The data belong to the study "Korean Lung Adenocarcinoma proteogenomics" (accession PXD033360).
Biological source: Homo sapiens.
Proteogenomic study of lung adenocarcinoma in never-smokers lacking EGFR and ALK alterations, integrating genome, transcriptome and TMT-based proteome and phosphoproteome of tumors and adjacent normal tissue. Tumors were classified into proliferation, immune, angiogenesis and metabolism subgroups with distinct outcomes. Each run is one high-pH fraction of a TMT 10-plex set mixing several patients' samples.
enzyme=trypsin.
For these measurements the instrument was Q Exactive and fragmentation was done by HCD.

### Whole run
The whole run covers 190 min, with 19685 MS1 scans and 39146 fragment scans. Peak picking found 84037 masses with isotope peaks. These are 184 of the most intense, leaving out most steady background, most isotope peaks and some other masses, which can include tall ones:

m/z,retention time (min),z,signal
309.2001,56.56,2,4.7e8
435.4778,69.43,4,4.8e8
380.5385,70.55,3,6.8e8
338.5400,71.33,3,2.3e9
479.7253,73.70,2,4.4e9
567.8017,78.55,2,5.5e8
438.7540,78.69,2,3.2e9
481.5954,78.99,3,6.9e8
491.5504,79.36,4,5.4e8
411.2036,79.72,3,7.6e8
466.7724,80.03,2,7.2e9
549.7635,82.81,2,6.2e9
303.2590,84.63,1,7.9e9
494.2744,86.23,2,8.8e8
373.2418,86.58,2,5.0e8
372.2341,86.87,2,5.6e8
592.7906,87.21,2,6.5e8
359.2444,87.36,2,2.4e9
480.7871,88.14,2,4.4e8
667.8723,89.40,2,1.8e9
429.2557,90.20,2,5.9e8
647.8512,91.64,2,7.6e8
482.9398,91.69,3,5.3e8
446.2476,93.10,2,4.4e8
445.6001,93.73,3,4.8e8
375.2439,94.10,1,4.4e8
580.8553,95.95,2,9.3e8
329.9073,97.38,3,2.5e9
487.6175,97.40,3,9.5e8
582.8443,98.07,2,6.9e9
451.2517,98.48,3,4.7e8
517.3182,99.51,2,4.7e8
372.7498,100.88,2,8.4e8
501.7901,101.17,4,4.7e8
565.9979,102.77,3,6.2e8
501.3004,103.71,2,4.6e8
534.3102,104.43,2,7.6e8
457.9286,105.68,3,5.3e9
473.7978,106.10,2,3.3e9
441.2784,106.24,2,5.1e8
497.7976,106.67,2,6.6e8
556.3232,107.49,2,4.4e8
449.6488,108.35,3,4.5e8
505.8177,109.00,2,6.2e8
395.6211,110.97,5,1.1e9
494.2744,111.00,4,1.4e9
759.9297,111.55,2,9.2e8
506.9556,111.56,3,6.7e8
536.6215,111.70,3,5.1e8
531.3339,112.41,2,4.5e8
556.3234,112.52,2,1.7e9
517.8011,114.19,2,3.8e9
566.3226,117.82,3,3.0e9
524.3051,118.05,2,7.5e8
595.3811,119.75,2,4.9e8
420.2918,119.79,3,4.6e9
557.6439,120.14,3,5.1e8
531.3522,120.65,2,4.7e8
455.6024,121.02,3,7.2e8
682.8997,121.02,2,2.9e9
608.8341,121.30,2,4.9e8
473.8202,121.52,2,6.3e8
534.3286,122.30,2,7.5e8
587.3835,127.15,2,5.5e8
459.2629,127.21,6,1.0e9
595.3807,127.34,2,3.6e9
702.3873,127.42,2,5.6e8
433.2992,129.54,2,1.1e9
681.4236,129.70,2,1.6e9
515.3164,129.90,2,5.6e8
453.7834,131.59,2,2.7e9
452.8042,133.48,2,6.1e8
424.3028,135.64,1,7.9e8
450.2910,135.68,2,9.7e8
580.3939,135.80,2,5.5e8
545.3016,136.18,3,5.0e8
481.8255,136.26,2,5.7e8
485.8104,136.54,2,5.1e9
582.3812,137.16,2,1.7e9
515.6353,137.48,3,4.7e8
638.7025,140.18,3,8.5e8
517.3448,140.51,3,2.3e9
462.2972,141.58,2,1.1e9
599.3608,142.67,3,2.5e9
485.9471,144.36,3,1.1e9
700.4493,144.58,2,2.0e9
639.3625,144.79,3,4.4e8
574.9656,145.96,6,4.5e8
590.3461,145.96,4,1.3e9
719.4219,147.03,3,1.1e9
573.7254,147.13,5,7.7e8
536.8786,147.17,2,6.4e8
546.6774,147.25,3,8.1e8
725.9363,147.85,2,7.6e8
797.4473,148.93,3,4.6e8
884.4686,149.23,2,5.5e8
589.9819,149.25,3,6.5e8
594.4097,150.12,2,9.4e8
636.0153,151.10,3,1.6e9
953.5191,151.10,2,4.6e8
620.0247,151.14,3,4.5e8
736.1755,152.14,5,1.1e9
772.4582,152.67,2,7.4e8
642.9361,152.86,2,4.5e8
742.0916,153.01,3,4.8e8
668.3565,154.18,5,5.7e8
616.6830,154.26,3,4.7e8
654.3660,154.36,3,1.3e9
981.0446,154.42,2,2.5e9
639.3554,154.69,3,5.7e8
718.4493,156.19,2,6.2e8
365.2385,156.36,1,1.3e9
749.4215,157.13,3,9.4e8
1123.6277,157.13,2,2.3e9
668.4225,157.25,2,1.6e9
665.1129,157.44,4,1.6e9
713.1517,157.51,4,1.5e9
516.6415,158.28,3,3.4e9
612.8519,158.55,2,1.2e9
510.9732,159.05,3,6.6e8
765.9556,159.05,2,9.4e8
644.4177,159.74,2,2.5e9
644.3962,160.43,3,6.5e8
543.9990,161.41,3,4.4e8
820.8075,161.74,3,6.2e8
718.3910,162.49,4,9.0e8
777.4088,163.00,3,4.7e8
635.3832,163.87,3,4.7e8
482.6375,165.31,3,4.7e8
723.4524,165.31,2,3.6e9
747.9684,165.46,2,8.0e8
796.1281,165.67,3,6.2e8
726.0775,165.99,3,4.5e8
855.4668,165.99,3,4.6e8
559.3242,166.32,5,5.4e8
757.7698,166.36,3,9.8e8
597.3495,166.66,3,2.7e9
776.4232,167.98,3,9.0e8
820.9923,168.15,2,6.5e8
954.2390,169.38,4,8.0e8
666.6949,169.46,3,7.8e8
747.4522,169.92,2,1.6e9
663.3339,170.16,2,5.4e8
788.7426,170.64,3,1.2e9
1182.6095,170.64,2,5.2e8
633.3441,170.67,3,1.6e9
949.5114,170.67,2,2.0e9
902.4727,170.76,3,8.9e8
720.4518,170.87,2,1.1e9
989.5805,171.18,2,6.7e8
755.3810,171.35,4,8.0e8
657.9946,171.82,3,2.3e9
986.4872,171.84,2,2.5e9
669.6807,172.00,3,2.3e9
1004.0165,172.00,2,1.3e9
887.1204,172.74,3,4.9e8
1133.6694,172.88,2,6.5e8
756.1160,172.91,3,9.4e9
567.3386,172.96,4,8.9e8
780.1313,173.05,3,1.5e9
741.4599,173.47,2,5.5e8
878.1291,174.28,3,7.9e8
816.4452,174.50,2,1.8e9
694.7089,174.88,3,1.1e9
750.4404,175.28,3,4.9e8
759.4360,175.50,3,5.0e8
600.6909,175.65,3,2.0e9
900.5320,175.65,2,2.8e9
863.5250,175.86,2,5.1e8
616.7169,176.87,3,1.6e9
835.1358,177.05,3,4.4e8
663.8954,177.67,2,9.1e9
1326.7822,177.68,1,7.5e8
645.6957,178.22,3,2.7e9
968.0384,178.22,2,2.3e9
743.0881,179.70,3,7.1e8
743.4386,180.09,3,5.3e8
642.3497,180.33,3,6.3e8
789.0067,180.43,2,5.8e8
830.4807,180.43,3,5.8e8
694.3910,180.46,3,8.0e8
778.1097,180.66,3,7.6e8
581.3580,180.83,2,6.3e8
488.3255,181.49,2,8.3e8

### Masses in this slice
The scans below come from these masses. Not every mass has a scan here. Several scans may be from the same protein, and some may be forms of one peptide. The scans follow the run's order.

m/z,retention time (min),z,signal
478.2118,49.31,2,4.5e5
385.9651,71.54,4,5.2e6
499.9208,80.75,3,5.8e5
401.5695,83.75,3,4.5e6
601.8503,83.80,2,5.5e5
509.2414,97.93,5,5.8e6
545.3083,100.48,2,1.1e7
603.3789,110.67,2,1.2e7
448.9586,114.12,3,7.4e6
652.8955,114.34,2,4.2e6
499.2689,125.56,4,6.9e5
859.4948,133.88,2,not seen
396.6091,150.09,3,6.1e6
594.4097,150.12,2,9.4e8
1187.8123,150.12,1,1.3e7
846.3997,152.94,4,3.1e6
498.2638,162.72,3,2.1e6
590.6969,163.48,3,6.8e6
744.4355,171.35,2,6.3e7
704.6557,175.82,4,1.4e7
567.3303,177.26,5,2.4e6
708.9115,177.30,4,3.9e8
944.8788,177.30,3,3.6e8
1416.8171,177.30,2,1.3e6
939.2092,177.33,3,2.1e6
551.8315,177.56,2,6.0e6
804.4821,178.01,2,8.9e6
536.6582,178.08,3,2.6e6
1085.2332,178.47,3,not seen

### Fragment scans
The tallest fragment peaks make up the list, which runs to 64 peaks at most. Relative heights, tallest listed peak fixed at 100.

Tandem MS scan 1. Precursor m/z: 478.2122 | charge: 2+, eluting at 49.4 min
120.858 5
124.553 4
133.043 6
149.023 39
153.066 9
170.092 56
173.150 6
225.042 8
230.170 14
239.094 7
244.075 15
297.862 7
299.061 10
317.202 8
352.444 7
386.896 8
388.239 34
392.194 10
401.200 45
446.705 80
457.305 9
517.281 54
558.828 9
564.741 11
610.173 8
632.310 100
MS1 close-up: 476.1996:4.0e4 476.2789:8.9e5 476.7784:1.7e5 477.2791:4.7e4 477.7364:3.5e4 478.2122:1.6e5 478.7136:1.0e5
Fragment annotation: none
Candidates: unassigned

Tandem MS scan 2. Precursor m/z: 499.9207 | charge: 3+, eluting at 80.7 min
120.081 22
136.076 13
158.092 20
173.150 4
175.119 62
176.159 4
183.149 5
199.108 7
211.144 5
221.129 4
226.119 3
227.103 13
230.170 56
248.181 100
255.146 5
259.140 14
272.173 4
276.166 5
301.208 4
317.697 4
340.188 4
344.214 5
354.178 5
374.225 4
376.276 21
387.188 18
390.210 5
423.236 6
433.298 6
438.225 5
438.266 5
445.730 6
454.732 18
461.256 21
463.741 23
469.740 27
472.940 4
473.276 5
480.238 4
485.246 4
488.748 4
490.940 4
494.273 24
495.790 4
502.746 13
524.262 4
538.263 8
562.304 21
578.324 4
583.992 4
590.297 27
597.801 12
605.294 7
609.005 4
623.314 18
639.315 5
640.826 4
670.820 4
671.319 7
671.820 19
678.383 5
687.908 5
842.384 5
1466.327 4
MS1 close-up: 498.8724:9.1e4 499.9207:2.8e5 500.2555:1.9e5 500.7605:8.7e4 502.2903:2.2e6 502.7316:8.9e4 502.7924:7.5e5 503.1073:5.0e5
Fragment annotation: 175.119 y1, 276.166 y2, 423.236 y3, 494.273 y4, 623.314 y5, 390.210 y6++, 454.732 y7++, 374.225 b2, 461.256 b3, 590.297 b4, 438.225 b6++, 502.746 b7++, 538.263 b8++, 158.092 y1-NH3, 259.140 y2-NH3, 445.730 y7-H2O++, 562.304 a4, 120.081 immonium F, 230.170 whole tag
Candidates: {"[TMT6plex]-GSSEEREAFTR": "99%"}
Source protein: Protein-glutamine gamma-glutamyltransferase 2 (TGM2, P21980)

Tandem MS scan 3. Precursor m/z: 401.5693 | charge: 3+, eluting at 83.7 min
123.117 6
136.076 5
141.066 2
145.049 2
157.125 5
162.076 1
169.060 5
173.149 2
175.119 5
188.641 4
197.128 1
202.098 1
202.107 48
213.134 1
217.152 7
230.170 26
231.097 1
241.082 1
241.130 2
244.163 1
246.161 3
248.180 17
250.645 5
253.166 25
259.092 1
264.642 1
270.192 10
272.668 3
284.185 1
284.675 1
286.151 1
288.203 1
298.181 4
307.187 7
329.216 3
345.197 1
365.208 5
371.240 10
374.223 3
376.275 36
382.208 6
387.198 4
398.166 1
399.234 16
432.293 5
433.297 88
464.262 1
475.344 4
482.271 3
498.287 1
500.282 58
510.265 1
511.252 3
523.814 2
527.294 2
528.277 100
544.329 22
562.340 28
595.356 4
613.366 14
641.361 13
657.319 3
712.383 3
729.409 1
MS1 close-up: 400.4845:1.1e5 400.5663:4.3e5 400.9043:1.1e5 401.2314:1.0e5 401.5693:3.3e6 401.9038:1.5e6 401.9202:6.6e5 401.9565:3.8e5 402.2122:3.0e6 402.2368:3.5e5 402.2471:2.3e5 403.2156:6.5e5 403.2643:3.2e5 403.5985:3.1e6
Fragment annotation: 376.275 y1, 188.641 y1++, 433.297 y2, 217.152 y2++, 562.340 y3, 270.192 b2, 399.234 b3, 528.277 b4, 264.642 b4++, 641.361 b5, 544.329 y3-H2O, 272.668 y3-H2O++, 253.166 b2-NH3, 382.208 b3-NH3, 510.265 b4-H2O, 511.252 b4-NH3, 371.240 a3, 500.282 a4, 613.366 a5, 231.097 internal EE-CO, 241.082 internal EE-H2O, 259.092 internal EE, 286.151 internal RE, 230.170 whole tag
Candidates: {"LREEIEGK[TMT6plex]": "99%"}
Source protein: Periostin (POSTN, Q15063)

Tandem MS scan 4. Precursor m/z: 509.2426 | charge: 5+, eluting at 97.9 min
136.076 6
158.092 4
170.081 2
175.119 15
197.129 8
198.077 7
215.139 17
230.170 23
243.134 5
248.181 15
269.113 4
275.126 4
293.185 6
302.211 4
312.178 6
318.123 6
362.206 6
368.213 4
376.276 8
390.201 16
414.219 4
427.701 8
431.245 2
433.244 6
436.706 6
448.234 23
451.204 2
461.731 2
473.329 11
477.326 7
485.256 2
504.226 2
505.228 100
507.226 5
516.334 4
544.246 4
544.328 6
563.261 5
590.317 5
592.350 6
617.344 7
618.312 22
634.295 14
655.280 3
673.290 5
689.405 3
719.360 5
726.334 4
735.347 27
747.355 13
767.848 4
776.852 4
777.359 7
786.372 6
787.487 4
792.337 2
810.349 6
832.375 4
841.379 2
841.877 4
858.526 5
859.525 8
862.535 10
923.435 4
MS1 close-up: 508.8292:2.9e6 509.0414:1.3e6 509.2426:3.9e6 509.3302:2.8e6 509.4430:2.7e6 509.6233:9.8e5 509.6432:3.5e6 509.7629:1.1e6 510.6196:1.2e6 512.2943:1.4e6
Fragment annotation: 175.119 y1, 448.234 y3, 563.261 y4, 634.295 y5, 735.347 y6, 436.706 y7++, 726.334 y12++, 776.852 y13++, 841.379 y14++, 390.201 b1, 505.228 b2, 618.312 b3, 747.355 b4, 158.092 y1-NH3, 318.123 y2-NH3, 427.701 y7-H2O++, 767.848 y13-H2O++, 832.375 y14-H2O++, 362.206 a1, 590.317 a3, 719.360 a4, 215.139 internal LE-CO, 243.134 internal LE, 275.126 internal HH, 230.170 whole tag, 777.359 y13++ 13C, 841.877 y14++ 13C
Candidates: {"[TMT6plex]-C[Carbamidomethyl]DLELETNGRDHHTADLC[Carbamidomethyl]R selected as M+1": "99%"}
Source protein: Protein-glutamine gamma-glutamyltransferase 2 (TGM2, P21980)

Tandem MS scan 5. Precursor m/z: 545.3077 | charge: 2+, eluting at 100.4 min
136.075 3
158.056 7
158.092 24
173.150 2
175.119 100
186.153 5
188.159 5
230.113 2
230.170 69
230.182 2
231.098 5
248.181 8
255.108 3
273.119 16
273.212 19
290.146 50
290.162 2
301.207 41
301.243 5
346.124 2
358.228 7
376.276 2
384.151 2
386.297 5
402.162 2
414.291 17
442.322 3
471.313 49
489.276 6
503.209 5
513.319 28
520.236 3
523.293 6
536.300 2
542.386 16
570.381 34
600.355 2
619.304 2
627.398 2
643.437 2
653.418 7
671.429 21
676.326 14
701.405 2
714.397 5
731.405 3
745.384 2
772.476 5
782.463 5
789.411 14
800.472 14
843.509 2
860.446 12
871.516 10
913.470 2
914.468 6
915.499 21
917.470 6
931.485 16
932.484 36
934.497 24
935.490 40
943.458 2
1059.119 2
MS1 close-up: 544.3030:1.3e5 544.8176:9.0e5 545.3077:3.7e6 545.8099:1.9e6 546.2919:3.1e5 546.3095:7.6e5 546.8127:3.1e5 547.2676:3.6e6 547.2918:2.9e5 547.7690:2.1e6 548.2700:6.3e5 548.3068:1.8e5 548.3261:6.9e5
Fragment annotation: 175.119 y1, 290.146 y2, 520.236 y4, 619.304 y5, 676.326 y6, 789.411 y7, 301.207 b1, 414.291 b2, 471.313 b3, 570.381 b4, 671.429 b5, 800.472 b6, 915.499 b7, 158.092 y1-NH3, 273.119 y2-NH3, 402.162 y3-NH3, 503.209 y4-NH3, 653.418 b5-H2O, 782.463 b6-H2O, 273.212 a1, 386.297 a2, 542.386 a4, 643.437 a5, 772.476 a6, 536.300 p-H2O++, 231.098 internal TE, 346.124 internal TED, 230.170 whole tag
Candidates: {"[TMT6plex]-ALGVTEDR": "99%"}
Source protein: Mitochondrial proton/calcium exchanger protein (LETM1, O95202)

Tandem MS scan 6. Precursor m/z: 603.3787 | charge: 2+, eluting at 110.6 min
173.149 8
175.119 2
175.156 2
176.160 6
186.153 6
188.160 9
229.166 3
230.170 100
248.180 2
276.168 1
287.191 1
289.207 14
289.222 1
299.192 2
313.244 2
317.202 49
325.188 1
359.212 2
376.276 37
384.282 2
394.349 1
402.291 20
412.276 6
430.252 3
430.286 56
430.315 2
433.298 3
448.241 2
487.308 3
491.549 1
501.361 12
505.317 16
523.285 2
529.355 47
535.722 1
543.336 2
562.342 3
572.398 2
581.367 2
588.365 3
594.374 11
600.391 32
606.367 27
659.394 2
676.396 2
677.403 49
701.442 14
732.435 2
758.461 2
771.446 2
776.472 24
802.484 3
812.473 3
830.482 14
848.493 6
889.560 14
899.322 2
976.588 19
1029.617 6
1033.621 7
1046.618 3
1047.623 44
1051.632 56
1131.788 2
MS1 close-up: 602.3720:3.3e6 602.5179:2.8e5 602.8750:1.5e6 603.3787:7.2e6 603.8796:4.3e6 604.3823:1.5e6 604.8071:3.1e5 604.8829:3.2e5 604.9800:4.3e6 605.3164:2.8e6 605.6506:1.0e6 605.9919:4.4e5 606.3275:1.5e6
Fragment annotation: 376.276 y1, 505.317 y2, 606.367 y3, 677.403 y4, 776.472 y5, 889.560 y6, 317.202 b1, 430.286 b2, 529.355 b3, 600.391 b4, 701.442 b5, 830.482 b6, 487.308 y2-H2O, 659.394 y4-H2O, 758.461 y5-H2O, 412.276 b2-H2O, 812.473 b6-H2O, 289.207 a1, 402.291 a2, 501.361 a3, 572.398 a4, 802.484 a6, 594.374 p-H2O++, 230.170 whole tag
Candidates: {"[TMT6plex]-SLVATEK[TMT6plex]": "99%"}
Source protein: ATP-dependent RNA helicase DDX1 (DDX1, Q92499)

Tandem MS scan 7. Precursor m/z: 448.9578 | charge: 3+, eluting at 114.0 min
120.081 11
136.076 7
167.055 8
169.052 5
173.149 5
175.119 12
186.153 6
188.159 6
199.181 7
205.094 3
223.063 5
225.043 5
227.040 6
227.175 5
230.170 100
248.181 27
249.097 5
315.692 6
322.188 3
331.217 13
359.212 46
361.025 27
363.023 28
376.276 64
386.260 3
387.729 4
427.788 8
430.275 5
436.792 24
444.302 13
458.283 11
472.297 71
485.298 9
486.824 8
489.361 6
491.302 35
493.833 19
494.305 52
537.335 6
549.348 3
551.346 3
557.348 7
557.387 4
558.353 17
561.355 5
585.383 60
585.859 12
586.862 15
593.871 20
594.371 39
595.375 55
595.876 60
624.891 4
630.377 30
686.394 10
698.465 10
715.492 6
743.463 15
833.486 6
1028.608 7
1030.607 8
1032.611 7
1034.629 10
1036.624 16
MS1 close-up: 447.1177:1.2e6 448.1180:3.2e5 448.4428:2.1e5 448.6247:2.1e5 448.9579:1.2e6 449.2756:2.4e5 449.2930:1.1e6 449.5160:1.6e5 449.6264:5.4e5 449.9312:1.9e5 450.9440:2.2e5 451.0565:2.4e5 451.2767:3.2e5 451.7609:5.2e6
Fragment annotation: 376.276 y1, 491.302 y2, 493.833 y6++, 359.212 b1, 472.297 b2, 585.383 b3, 698.465 b4, 427.788 b5++, 485.298 b6++, 630.377 y3-NH3, 315.692 y3-NH3++, 743.463 y4-NH3, 331.217 a1, 444.302 a2, 557.387 a3, 230.170 whole tag
Candidates: {"[TMT6plex]-EILIRDK[TMT6plex]": "98%"}
Source protein: Periostin (POSTN, Q15063)

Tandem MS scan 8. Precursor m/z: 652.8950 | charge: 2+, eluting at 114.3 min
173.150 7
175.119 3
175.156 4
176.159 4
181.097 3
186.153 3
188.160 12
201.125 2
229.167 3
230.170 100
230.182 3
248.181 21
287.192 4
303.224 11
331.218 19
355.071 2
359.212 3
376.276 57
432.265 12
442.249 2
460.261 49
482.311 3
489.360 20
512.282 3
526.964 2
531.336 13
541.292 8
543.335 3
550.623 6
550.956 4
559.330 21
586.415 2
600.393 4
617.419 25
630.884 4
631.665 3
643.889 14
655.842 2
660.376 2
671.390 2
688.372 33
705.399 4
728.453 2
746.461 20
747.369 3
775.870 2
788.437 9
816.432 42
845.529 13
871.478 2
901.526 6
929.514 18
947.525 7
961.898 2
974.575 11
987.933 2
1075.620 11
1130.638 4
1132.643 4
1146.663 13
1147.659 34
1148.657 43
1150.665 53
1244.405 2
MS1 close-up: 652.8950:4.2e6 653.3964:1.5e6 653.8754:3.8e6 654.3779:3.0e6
Fragment annotation: 376.276 y1, 489.360 y2, 617.419 y3, 746.461 y4, 845.529 y5, 974.575 y6, 331.218 b1, 460.261 b2, 559.330 b3, 688.372 b4, 816.432 b5, 929.514 b6, 600.393 y3-NH3, 728.453 y4-H2O, 442.249 b2-H2O, 303.224 a1, 432.265 a2, 531.336 a3, 660.376 a4, 788.437 a5, 643.889 p-H2O++, 230.170 whole tag
Candidates: {"[TMT6plex]-TEVEQLK[TMT6plex]": "99%"}
Source protein: MORC family CW-type zinc finger protein 3 (MORC3, Q14149) (or a close relative)

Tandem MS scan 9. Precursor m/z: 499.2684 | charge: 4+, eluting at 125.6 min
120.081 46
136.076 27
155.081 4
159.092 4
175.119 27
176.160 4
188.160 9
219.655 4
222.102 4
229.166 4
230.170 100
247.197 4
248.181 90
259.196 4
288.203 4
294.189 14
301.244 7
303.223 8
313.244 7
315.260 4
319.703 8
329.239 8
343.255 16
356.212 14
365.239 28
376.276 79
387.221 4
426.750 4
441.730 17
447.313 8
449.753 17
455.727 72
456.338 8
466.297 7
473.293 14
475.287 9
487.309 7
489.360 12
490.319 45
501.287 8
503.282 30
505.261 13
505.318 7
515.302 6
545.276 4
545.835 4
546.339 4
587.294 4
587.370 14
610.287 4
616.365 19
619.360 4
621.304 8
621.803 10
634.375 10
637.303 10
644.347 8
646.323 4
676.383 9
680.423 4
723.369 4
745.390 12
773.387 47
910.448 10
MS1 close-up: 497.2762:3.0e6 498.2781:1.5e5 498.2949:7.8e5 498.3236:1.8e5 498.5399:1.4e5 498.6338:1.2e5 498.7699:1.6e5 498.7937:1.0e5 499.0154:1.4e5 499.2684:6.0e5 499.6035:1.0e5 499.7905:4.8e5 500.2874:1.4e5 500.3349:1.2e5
Fragment annotation: 376.276 y1, 490.319 y2, 587.370 y3, 294.189 y3++, 329.239 b1, 515.302 b3, 644.347 b4, 773.387 b5, 910.448 b6, 455.727 b6++, 505.261 b7++, 473.293 y2-NH3, 621.304 b9-H2O++, 301.244 a1, 487.309 a3, 745.390 a5, 120.081 immonium F, 136.076 immonium Y, 230.170 whole tag, 621.803 b9-H2O++ 13C
Candidates: {"[TMT6plex]-VGEEEHVYSFPNK[TMT6plex] selected as M+1": "99%"}
Source protein: Paxillin (PXN, P49023)

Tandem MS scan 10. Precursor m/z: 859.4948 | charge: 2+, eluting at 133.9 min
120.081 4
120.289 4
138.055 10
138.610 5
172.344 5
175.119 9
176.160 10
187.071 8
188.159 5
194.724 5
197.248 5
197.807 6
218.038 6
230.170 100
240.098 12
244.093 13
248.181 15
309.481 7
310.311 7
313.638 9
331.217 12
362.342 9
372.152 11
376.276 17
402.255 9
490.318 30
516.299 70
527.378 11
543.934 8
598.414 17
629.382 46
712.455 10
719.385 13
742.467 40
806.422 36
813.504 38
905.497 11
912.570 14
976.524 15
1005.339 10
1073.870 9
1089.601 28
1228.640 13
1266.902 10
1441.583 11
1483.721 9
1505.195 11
Fragment annotation: 376.276 y1, 490.318 y2, 719.385 y5, 806.422 y6, 905.497 y7, 976.524 y8, 1089.601 y9, 331.217 b1, 402.255 b2, 516.299 b3, 629.382 b4, 742.467 b5, 813.504 b6, 912.570 b7, 230.170 whole tag
Candidates: {"[TMT6plex]-TANILAVSGGDNK[TMT6plex]": "99%"}
Source protein: Protein SEC13 homolog (SEC13, P55735)

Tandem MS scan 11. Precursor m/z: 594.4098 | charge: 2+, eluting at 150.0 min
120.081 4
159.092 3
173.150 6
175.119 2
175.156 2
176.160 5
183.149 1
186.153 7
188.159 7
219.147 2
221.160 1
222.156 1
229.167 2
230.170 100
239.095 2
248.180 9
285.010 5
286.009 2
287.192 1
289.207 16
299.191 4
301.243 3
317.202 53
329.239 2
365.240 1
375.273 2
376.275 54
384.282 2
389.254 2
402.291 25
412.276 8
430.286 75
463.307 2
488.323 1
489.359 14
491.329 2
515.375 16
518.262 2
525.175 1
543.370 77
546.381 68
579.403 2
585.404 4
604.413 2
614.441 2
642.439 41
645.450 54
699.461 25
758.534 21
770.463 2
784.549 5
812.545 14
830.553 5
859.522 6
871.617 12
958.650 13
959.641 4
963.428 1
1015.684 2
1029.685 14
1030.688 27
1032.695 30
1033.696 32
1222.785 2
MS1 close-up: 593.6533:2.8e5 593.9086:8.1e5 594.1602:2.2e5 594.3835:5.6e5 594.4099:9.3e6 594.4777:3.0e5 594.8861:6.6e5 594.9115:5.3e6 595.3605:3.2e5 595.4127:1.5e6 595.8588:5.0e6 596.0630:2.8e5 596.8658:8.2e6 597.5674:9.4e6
Fragment annotation: 376.275 y1, 489.359 y2, 546.381 y3, 645.450 y4, 758.534 y5, 871.617 y6, 317.202 b1, 430.286 b2, 543.370 b3, 642.439 b4, 699.461 b5, 812.545 b6, 412.276 b2-H2O, 289.207 a1, 402.291 a2, 515.375 a3, 614.441 a4, 784.549 a6, 585.404 p-H2O++, 230.170 whole tag
Candidates: {"[TMT6plex]-SLIVGLK[TMT6plex]": "99%"}
Source protein: Protein-glutamine gamma-glutamyltransferase 2 (TGM2, P21980)

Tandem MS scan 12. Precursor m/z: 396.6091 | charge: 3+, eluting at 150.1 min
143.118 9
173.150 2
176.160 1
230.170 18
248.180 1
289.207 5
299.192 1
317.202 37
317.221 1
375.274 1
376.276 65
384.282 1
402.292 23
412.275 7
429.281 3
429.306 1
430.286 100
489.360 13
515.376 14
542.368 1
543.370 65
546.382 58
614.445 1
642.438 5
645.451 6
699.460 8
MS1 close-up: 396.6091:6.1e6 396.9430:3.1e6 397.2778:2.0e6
Same neutral mass as scan 11, in a different charge state and at about the same time. The peaks in common include scan 11's b2, b3, b4, b5, y1, y2, y3 and y4.
Fragment annotation: 376.276 y1, 489.360 y2, 546.382 y3, 645.451 y4, 317.202 b1, 430.286 b2, 543.370 b3, 642.438 b4, 699.460 b5, 412.275 b2-H2O, 289.207 a1, 402.292 a2, 515.376 a3, 614.445 a4, 230.170 whole tag
Candidates: {"[TMT6plex]-SLIVGLK[TMT6plex]": "99%"}
Source protein: Protein-glutamine gamma-glutamyltransferase 2 (TGM2, P21980)

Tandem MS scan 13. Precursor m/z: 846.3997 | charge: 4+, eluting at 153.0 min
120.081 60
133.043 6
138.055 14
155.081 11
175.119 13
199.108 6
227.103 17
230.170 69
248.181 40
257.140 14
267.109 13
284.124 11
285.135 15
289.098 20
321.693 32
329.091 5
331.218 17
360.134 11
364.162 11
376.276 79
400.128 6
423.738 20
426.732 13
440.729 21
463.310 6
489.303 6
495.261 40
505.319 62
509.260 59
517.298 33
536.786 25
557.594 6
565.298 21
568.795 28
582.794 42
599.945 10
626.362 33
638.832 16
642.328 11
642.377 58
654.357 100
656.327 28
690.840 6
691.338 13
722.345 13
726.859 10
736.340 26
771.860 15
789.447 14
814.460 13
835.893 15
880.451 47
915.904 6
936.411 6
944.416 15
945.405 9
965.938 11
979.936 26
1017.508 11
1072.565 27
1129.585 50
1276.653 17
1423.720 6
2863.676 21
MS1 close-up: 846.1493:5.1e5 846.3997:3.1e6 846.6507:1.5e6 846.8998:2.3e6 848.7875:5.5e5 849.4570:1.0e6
Fragment annotation: 376.276 y1, 505.319 y2, 642.377 y3, 321.693 y3++, 789.447 y4, 423.738 y5++, 1072.565 y7, 536.786 y7++, 1129.585 y8, 565.298 y8++, 1276.653 y9, 638.832 y9++, 1423.720 y10, 331.218 b1, 517.298 b2, 654.357 b3, 880.451 b5, 440.729 b5++, 1017.508 b6, 509.260 b6++, 582.794 b7++, 656.327 b8++, 736.340 b9++, 771.860 b10++, 835.893 b11++, 557.594 b11+++, 915.904 b12++, 944.416 b13++, 979.936 b14++, 489.303 a2, 626.362 a3, 155.081 internal GP, 199.108 internal PE-CO, 227.103 internal PE, 257.140 internal HF-CO, 267.109 internal EH, 284.124 internal GPE, 285.135 internal HF, 289.098 internal QC[Carbamidomethyl], 360.134 internal C[Carbamidomethyl]AQ, 364.162 internal HPE, 120.081 immonium F, 133.043 immonium C(cam), 230.170 whole tag
Candidates: {"[TMT6plex]-TWHPEHFFC[Carbamidomethyl]AQC[Carbamidomethyl]GAFFGPEGFHEK[TMT6plex] selected as M+1": "99%"}
Source protein: Paxillin (PXN, P49023)

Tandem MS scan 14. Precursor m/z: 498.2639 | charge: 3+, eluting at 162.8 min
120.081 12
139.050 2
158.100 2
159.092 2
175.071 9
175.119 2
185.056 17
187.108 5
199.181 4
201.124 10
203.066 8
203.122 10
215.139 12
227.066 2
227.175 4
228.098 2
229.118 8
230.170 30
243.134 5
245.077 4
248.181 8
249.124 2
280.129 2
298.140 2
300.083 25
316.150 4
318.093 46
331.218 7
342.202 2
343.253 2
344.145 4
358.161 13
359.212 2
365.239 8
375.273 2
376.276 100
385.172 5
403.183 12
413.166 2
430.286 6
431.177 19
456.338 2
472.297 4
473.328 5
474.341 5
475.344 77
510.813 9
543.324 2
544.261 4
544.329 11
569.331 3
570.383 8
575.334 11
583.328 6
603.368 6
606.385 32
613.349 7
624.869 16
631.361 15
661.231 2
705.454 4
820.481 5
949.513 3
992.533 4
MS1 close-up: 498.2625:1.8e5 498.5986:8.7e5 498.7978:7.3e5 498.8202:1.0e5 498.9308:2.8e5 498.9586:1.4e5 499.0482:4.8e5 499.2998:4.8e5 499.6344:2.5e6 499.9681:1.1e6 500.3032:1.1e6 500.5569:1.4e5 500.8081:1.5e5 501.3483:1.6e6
Fragment annotation: 376.276 y1, 475.344 y2, 606.385 y3, 705.454 y4, 820.481 y5, 203.066 b2, 318.093 b3, 431.177 b4, 544.261 b5, 185.056 b2-H2O, 300.083 b3-H2O, 413.166 b4-H2O, 175.071 a2, 403.183 a4, 199.181 internal II-CO, 201.124 internal DI-CO, 215.139 internal IE-CO, 227.066 internal ED-H2O, 227.175 internal II, 229.118 internal DI, 243.134 internal IE, 245.077 internal ED, 298.140 internal SDI-H2O, 316.150 internal SDI, 342.202 internal DII, 344.145 internal EDV, 358.161 internal IED, 230.170 whole tag
Candidates: {"DSDIIEDVMVK[TMT6plex]": "99%"}
Source protein: Endonuclease domain-containing 1 protein (ENDOD1, O94919)

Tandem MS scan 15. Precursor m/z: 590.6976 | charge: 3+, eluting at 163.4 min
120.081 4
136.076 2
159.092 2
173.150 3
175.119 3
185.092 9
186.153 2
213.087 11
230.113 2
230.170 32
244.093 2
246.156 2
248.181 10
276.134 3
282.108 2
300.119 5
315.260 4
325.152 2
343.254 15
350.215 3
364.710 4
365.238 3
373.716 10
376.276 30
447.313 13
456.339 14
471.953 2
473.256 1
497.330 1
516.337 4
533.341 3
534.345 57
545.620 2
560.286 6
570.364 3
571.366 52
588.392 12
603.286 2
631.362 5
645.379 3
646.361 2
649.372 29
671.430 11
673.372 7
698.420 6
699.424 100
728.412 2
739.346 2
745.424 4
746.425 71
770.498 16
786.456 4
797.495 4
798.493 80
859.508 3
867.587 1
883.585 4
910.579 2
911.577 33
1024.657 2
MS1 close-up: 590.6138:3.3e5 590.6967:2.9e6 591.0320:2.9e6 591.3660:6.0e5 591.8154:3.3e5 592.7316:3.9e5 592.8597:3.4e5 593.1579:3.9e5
Fragment annotation: 376.276 y1, 447.313 y2, 534.345 y3, 649.372 y4, 746.425 y5, 373.716 y5++, 859.508 y6, 343.254 b1, 456.339 b2, 571.366 b3, 699.424 b4, 798.493 b5, 911.577 b6, 1024.657 b7, 516.337 y3-H2O, 631.362 y4-H2O, 728.412 y5-H2O, 364.710 y5-H2O++, 315.260 a1, 671.430 a4, 770.498 a5, 883.585 a6, 185.092 internal PD-CO, 213.087 internal PD, 244.093 internal DQ, 282.108 internal PDS-H2O, 300.119 internal PDS, 230.170 whole tag
Candidates: {"[TMT6plex]-LIDQVLIPDSAK[TMT6plex]": "99%"}
Source protein: Periostin (POSTN, Q15063)

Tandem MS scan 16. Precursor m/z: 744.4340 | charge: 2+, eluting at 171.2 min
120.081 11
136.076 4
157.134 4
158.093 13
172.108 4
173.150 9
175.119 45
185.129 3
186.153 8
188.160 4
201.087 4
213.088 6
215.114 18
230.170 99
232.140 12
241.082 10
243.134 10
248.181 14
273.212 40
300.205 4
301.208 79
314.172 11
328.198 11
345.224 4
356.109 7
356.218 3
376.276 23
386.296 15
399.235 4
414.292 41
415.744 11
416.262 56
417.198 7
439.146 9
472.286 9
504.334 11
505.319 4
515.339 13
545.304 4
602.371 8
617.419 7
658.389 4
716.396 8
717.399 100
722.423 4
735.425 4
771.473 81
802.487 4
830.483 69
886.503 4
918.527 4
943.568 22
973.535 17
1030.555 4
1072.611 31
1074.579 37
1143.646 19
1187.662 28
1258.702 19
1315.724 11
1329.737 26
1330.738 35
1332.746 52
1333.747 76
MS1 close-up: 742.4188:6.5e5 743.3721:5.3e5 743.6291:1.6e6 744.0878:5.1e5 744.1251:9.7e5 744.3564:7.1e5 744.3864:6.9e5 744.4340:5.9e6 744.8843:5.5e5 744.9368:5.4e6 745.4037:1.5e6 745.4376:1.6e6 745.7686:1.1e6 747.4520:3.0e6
Fragment annotation: 175.119 y1, 232.140 y2, 345.224 y3, 416.262 y4, 545.304 y5, 658.389 y6, 771.473 y7, 886.503 y8, 973.535 y9, 1074.579 y10, 1187.662 y11, 301.208 b1, 414.292 b2, 515.339 b3, 602.371 b4, 717.399 b5, 830.483 b6, 943.568 b7, 1072.611 b8, 1143.646 b9, 158.093 y1-NH3, 215.114 y2-NH3, 328.198 y3-NH3, 399.235 y4-NH3, 273.212 a1, 386.296 a2, 802.487 a6, 735.425 p-H2O++, 157.134 internal AL-CO, 185.129 internal AL, 201.087 internal EA, 243.134 internal LE, 314.172 internal LEA, 356.218 internal ILE, 417.198 internal ITSD, 230.170 whole tag
Candidates: {"[TMT6plex]-AITSDILEALGR": "99%"}
Source protein: Periostin (POSTN, Q15063)

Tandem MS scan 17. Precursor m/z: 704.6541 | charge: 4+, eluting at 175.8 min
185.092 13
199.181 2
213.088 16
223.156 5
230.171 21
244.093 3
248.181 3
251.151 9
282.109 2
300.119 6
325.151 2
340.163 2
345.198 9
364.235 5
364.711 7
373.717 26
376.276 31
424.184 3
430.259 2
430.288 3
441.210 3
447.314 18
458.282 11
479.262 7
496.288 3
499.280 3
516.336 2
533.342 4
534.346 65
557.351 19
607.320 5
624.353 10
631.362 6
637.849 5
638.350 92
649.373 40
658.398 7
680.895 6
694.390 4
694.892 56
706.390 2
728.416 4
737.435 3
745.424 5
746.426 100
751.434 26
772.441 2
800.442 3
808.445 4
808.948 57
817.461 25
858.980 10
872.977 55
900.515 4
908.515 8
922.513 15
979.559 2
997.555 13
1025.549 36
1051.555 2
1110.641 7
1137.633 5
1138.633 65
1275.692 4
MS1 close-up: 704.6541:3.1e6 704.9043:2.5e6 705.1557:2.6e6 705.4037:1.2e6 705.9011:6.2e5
Against scan 15, this peptide measures about 1045.52 Da heavier. Recurring here: scan 15's y1, y2, y3, y4, y5 and y5++.
Fragment annotation: 376.276 y1, 447.314 y2, 534.346 y3, 649.373 y4, 746.426 y5, 373.717 y5++, 430.259 y6++, 345.198 b1, 458.282 b2, 557.351 b3, 658.398 b4, 772.441 b5, 1025.549 b8, 1138.633 b9, 1275.692 b10, 638.350 b10++, 694.892 b11++, 751.434 b12++, 808.948 b13++, 872.977 b14++, 922.513 b15++, 516.336 y3-H2O, 631.362 y4-H2O, 728.416 y5-H2O, 364.711 y5-H2O++, 800.442 b13-NH3++, 430.288 a2, 997.555 a8, 1110.641 a9, 185.092 internal PD-CO, 213.088 internal PD, 223.156 internal IH-CO, 244.093 internal DQ, 251.151 internal IH, 282.109 internal PDS-H2O, 300.119 internal PDS, 364.235 internal IHL, 479.262 internal HLID, 230.171 whole tag
Candidates: {"[TMT6plex]-DIVTNN[Ammonia-loss]GVIHLIDQVLIPDSAK[TMT6plex]": "65%", "something else": "35%"}
Source protein: Periostin (POSTN, Q15063), if the peptide is right

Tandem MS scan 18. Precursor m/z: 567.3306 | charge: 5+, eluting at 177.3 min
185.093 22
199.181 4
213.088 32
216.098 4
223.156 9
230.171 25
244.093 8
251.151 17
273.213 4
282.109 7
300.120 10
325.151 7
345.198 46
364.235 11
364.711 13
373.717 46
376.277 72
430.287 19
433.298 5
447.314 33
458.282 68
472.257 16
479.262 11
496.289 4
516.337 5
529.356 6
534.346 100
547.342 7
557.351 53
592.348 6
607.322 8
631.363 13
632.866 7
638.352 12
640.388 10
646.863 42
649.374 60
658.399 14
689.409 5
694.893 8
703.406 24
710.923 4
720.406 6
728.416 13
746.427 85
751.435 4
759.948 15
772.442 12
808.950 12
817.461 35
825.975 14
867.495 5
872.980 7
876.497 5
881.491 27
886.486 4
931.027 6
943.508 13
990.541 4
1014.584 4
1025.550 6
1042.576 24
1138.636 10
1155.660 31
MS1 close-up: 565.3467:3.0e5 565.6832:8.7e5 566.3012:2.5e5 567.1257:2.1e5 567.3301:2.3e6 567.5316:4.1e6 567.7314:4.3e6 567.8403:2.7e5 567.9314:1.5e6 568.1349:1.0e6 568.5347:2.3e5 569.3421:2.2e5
Relative to scan 15, this peptide measures about 1062.55 Da heavier. The peaks in common include that scan's y1, y2, y3, y4, y5 and y5++.
Fragment annotation: 376.277 y1, 447.314 y2, 534.346 y3, 649.374 y4, 746.427 y5, 373.717 y5++, 345.198 b1, 458.282 b2, 557.351 b3, 658.399 b4, 772.442 b5, 886.486 b6, 943.508 b7, 1042.576 b8, 1155.660 b9, 646.863 b10++, 703.406 b11++, 759.948 b12++, 817.461 b13++, 881.491 b14++, 931.027 b15++, 516.337 y3-H2O, 631.363 y4-H2O, 728.416 y5-H2O, 364.711 y5-H2O++, 640.388 b4-H2O, 1025.550 b8-NH3, 638.352 b10-NH3++, 694.893 b11-NH3++, 751.435 b12-NH3++, 808.950 b13-NH3++, 872.980 b14-NH3++, 430.287 a2, 529.356 a3, 1014.584 a8, 185.093 internal PD-CO, 213.088 internal PD, 216.098 internal TN, 223.156 internal IH-CO, 244.093 internal DQ, 251.151 internal IH, 282.109 internal PDS-H2O, 300.120 internal PDS, 364.235 internal IHL, 479.262 internal HLID, 230.171 whole tag
Candidates: {"[TMT6plex]-DIVTNNGVIHLIDQVLIPDSAK[TMT6plex]": "99%"}
Source protein: Periostin (POSTN, Q15063)

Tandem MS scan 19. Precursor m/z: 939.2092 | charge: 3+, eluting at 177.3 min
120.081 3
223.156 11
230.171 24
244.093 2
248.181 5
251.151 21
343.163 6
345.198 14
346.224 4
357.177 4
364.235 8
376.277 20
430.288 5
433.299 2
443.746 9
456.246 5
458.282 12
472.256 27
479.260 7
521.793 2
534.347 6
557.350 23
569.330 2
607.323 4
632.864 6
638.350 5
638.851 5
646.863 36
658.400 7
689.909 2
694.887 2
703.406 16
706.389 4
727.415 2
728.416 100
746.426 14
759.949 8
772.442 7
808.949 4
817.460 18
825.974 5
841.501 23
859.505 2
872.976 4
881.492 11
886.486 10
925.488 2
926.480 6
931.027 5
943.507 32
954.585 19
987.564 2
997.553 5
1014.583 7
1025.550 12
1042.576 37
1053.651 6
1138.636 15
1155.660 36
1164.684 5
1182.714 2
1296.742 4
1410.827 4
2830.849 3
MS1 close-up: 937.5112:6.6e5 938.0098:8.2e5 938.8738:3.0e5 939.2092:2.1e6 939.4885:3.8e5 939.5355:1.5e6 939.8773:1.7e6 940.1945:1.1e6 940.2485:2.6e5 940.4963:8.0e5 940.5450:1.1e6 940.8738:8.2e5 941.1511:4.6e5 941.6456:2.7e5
Fragment annotation: none
Candidates: none found

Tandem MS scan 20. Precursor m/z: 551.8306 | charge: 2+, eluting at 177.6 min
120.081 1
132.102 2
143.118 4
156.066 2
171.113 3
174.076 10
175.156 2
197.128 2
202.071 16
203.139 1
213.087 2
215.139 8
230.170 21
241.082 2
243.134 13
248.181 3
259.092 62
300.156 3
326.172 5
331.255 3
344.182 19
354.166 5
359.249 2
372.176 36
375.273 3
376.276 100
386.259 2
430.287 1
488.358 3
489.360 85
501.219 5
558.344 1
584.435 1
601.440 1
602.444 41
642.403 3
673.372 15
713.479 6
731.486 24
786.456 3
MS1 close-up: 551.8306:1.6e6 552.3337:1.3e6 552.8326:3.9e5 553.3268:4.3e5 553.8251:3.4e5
Fragment annotation: 376.276 y1, 489.360 y2, 602.444 y3, 731.486 y4, 259.092 b2, 372.176 b3, 501.219 b4, 359.249 y1-NH3, 584.435 y3-H2O, 713.479 y4-H2O, 241.082 b2-H2O, 354.166 b3-H2O, 344.182 a3, 215.139 internal EL-CO, 243.134 internal EL, 230.170 whole tag
Candidates: {"EELELLK[TMT6plex]": "75%", "EEIELLK[TMT6plex]": "10%", "EEIEIIK[TMT6plex]": "10%"}
Source protein: Mitochondrial proton/calcium exchanger protein (LETM1, O95202) (or a close relative)

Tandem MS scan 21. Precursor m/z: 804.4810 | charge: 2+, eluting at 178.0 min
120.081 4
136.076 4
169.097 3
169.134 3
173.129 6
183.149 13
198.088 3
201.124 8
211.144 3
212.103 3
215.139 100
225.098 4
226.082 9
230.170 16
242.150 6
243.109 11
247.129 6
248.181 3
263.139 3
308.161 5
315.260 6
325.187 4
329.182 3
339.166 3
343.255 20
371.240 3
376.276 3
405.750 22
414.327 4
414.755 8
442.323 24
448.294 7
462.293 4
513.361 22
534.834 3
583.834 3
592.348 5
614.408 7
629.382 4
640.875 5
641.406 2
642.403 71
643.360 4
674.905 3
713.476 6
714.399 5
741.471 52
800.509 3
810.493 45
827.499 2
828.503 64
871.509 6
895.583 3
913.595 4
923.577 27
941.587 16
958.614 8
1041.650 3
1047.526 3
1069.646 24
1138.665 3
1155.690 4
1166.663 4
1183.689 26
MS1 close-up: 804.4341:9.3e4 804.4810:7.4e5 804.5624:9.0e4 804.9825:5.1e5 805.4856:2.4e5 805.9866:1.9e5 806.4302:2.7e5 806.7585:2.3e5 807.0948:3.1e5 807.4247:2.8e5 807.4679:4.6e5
Fragment annotation: 215.139 y2, 343.255 b1, 442.323 b2, 513.361 b3, 642.403 b4, 741.471 b5, 828.503 b6, 941.587 b7, 1069.646 b8, 1183.689 b9, 810.493 b6-H2O, 923.577 b7-H2O, 315.260 a1, 414.327 a2, 614.408 a4, 713.476 a5, 800.509 a6, 913.595 a7, 1041.650 a8, 1155.690 a9, 173.129 internal SL-CO, 183.149 internal PL-CO, 201.124 internal SL, 211.144 internal PL, 212.103 internal NP, 242.150 internal LQ, 243.109 internal QN, 325.187 internal NPL, 329.182 internal SLQ, 230.170 whole tag
Candidates: {"[TMT6plex]-LVAEVSLQNPLPV": "99%"}
Source protein: Protein-glutamine gamma-glutamyltransferase 2 (TGM2, P21980)

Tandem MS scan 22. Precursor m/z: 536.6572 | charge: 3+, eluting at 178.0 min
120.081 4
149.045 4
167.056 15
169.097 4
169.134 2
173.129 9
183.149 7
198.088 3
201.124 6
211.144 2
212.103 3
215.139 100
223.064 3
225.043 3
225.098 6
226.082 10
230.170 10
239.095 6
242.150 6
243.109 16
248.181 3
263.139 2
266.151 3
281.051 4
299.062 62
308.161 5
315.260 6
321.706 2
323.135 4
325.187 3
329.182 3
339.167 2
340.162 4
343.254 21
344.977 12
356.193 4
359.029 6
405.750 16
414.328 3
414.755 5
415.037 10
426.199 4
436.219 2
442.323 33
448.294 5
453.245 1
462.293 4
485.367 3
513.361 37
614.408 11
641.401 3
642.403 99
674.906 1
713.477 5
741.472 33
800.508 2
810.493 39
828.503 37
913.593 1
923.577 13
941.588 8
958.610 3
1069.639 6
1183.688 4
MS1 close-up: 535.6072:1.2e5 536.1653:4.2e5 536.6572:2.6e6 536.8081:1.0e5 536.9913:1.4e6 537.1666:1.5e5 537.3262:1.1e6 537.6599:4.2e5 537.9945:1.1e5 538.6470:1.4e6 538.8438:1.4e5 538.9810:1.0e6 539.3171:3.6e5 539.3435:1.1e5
The same neutral mass as scan 21, at another charge and at about the same time. Recurring here: that scan's b3, b4, b5, b6, b7, b8, b9 and y2.
Fragment annotation: 215.139 y2, 343.254 b1, 442.323 b2, 513.361 b3, 642.403 b4, 741.472 b5, 828.503 b6, 941.588 b7, 1069.639 b8, 1183.688 b9, 810.493 b6-H2O, 923.577 b7-H2O, 315.260 a1, 414.328 a2, 485.367 a3, 614.408 a4, 713.477 a5, 800.508 a6, 913.593 a7, 173.129 internal SL-CO, 183.149 internal PL-CO, 201.124 internal SL, 211.144 internal PL, 212.103 internal NP, 242.150 internal LQ, 243.109 internal QN, 325.187 internal NPL, 329.182 internal SLQ, 340.162 internal QNP, 356.193 internal LQN, 453.245 internal LQNP, 230.170 whole tag
Candidates: {"[TMT6plex]-LVAEVSLQNPLPV": "99%"}
Source protein: Protein-glutamine gamma-glutamyltransferase 2 (TGM2, P21980)

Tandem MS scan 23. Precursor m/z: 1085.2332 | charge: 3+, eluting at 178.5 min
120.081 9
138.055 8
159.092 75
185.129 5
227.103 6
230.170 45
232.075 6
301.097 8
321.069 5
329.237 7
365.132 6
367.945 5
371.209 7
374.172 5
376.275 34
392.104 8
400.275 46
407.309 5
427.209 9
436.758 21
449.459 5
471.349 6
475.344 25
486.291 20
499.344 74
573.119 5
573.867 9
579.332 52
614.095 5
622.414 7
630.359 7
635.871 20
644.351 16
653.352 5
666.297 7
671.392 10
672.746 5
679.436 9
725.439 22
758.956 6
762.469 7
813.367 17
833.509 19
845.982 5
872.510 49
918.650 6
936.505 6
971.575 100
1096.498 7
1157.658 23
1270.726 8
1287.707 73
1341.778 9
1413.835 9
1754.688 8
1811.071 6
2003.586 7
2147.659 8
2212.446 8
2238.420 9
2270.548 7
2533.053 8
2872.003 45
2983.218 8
Fragment annotation: 376.275 y1, 475.344 y2, 622.414 y3, 679.436 y4, 329.237 b1, 400.275 b2, 499.344 b3, 725.439 b5, 872.510 b6, 971.575 b7, 1157.658 b8, 1270.726 b9, 1341.778 b10, 762.469 y5-CH4SO, 833.509 y6-CH4SO, 1287.707 y11-CH4SO, 471.349 a3, 185.129 internal LA, 227.103 internal PE, 232.075 internal AC[Carbamidomethyl], 321.069 internal C[Carbamidomethyl]C[Carbamidomethyl], 371.209 internal WLA, 374.172 internal PEF, 392.104 internal AC[Carbamidomethyl]C[Carbamidomethyl], 120.081 immonium F, 159.092 immonium W, 230.170 whole tag
Candidates: {"[TMT6plex]-VAVPEFVWLAAC[Carbamidomethyl]C[Carbamidomethyl]AVPGGGWAM[Oxidation]GFVK[TMT6plex]": "98%"}
Source protein: Endonuclease domain-containing 1 protein (ENDOD1, O94919)

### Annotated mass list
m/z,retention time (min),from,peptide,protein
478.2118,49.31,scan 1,unknown,-
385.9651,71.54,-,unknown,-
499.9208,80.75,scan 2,[TMT6plex]-GSSEEREAFTR,TGM2
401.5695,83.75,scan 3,LREEIEGK[TMT6plex],POSTN
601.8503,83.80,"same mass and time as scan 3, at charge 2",LREEIEGK[TMT6plex],POSTN
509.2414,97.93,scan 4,[TMT6plex]-C[Carbamidomethyl]DLELETNGRDHHTADLC[Carbamidomethyl]R selected as M+1,TGM2
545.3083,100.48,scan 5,[TMT6plex]-ALGVTEDR,LETM1
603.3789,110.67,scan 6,[TMT6plex]-SLVATEK[TMT6plex],DDX1
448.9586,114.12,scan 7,[TMT6plex]-EILIRDK[TMT6plex],POSTN
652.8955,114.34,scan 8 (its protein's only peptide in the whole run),[TMT6plex]-TEVEQLK[TMT6plex],MORC3 (or a close relative) (rests on one peptide)
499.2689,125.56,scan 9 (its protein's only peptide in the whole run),[TMT6plex]-VGEEEHVYSFPNK[TMT6plex] selected as M+1,PXN (rests on one peptide)
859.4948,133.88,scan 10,[TMT6plex]-TANILAVSGGDNK[TMT6plex],SEC13
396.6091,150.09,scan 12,[TMT6plex]-SLIVGLK[TMT6plex],TGM2
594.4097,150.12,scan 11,[TMT6plex]-SLIVGLK[TMT6plex],TGM2
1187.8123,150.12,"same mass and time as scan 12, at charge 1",[TMT6plex]-SLIVGLK[TMT6plex],TGM2
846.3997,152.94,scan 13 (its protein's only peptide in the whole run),[TMT6plex]-TWHPEHFFC[Carbamidomethyl]AQC[Carbamidomethyl]GAFFGPEGFHEK[TMT6plex] selected as M+1,PXN (rests on one peptide)
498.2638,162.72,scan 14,DSDIIEDVMVK[TMT6plex],ENDOD1
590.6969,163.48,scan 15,[TMT6plex]-LIDQVLIPDSAK[TMT6plex],POSTN
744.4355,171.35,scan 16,[TMT6plex]-AITSDILEALGR,POSTN
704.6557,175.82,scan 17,[TMT6plex]-DIVTNN[Ammonia-loss]GVIHLIDQVLIPDSAK[TMT6plex] (uncertain),"POSTN, if the peptide is right"
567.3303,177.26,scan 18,[TMT6plex]-DIVTNNGVIHLIDQVLIPDSAK[TMT6plex],POSTN
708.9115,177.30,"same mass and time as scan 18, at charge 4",[TMT6plex]-DIVTNNGVIHLIDQVLIPDSAK[TMT6plex],POSTN
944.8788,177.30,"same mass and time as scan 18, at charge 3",[TMT6plex]-DIVTNNGVIHLIDQVLIPDSAK[TMT6plex],POSTN
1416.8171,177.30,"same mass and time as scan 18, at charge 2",[TMT6plex]-DIVTNNGVIHLIDQVLIPDSAK[TMT6plex],POSTN
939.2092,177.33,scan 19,unknown,-
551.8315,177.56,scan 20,EELELLK[TMT6plex] (I or L uncertain),LETM1 (or a close relative)
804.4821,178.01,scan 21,[TMT6plex]-LVAEVSLQNPLPV,TGM2
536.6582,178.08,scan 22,[TMT6plex]-LVAEVSLQNPLPV,TGM2
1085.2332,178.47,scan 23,[TMT6plex]-VAVPEFVWLAAC[Carbamidomethyl]C[Carbamidomethyl]AVPGGGWAM[Oxidation]GFVK[TMT6plex],ENDOD1

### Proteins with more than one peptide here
- Scans 2, 4, 11, 12, 21 and 22: 4 peptides of Protein-glutamine gamma-glutamyltransferase 2 (TGM2, P21980). These scans cover residues 10-28, 419-425, 448-458 and 603-615 of its 687 residues.
- Scans 3, 7, 15, 16 and 18: 5 peptides of Periostin (POSTN, Q15063). These scans cover residues 122-129, 254-265, 350-371 and 550-556 of its 836 residues. Scan 17 may belong here too.
- Scans 5 and 20: 2 peptides of Mitochondrial proton/calcium exchanger protein (LETM1, O95202). These scans cover residues 386-393 and 567-573 of its 739 residues. 1 of the peptides could also come from a close relative.
- Scans 9 and 13: 2 peptides of Paxillin (PXN, P49023). These scans cover residues 111-123 and 435-458 of its 591 residues.
- Scans 14 and 23: 2 peptides of Endonuclease domain-containing 1 protein (ENDOD1, O94919). These scans cover residues 213-238 and 242-252 of its 500 residues.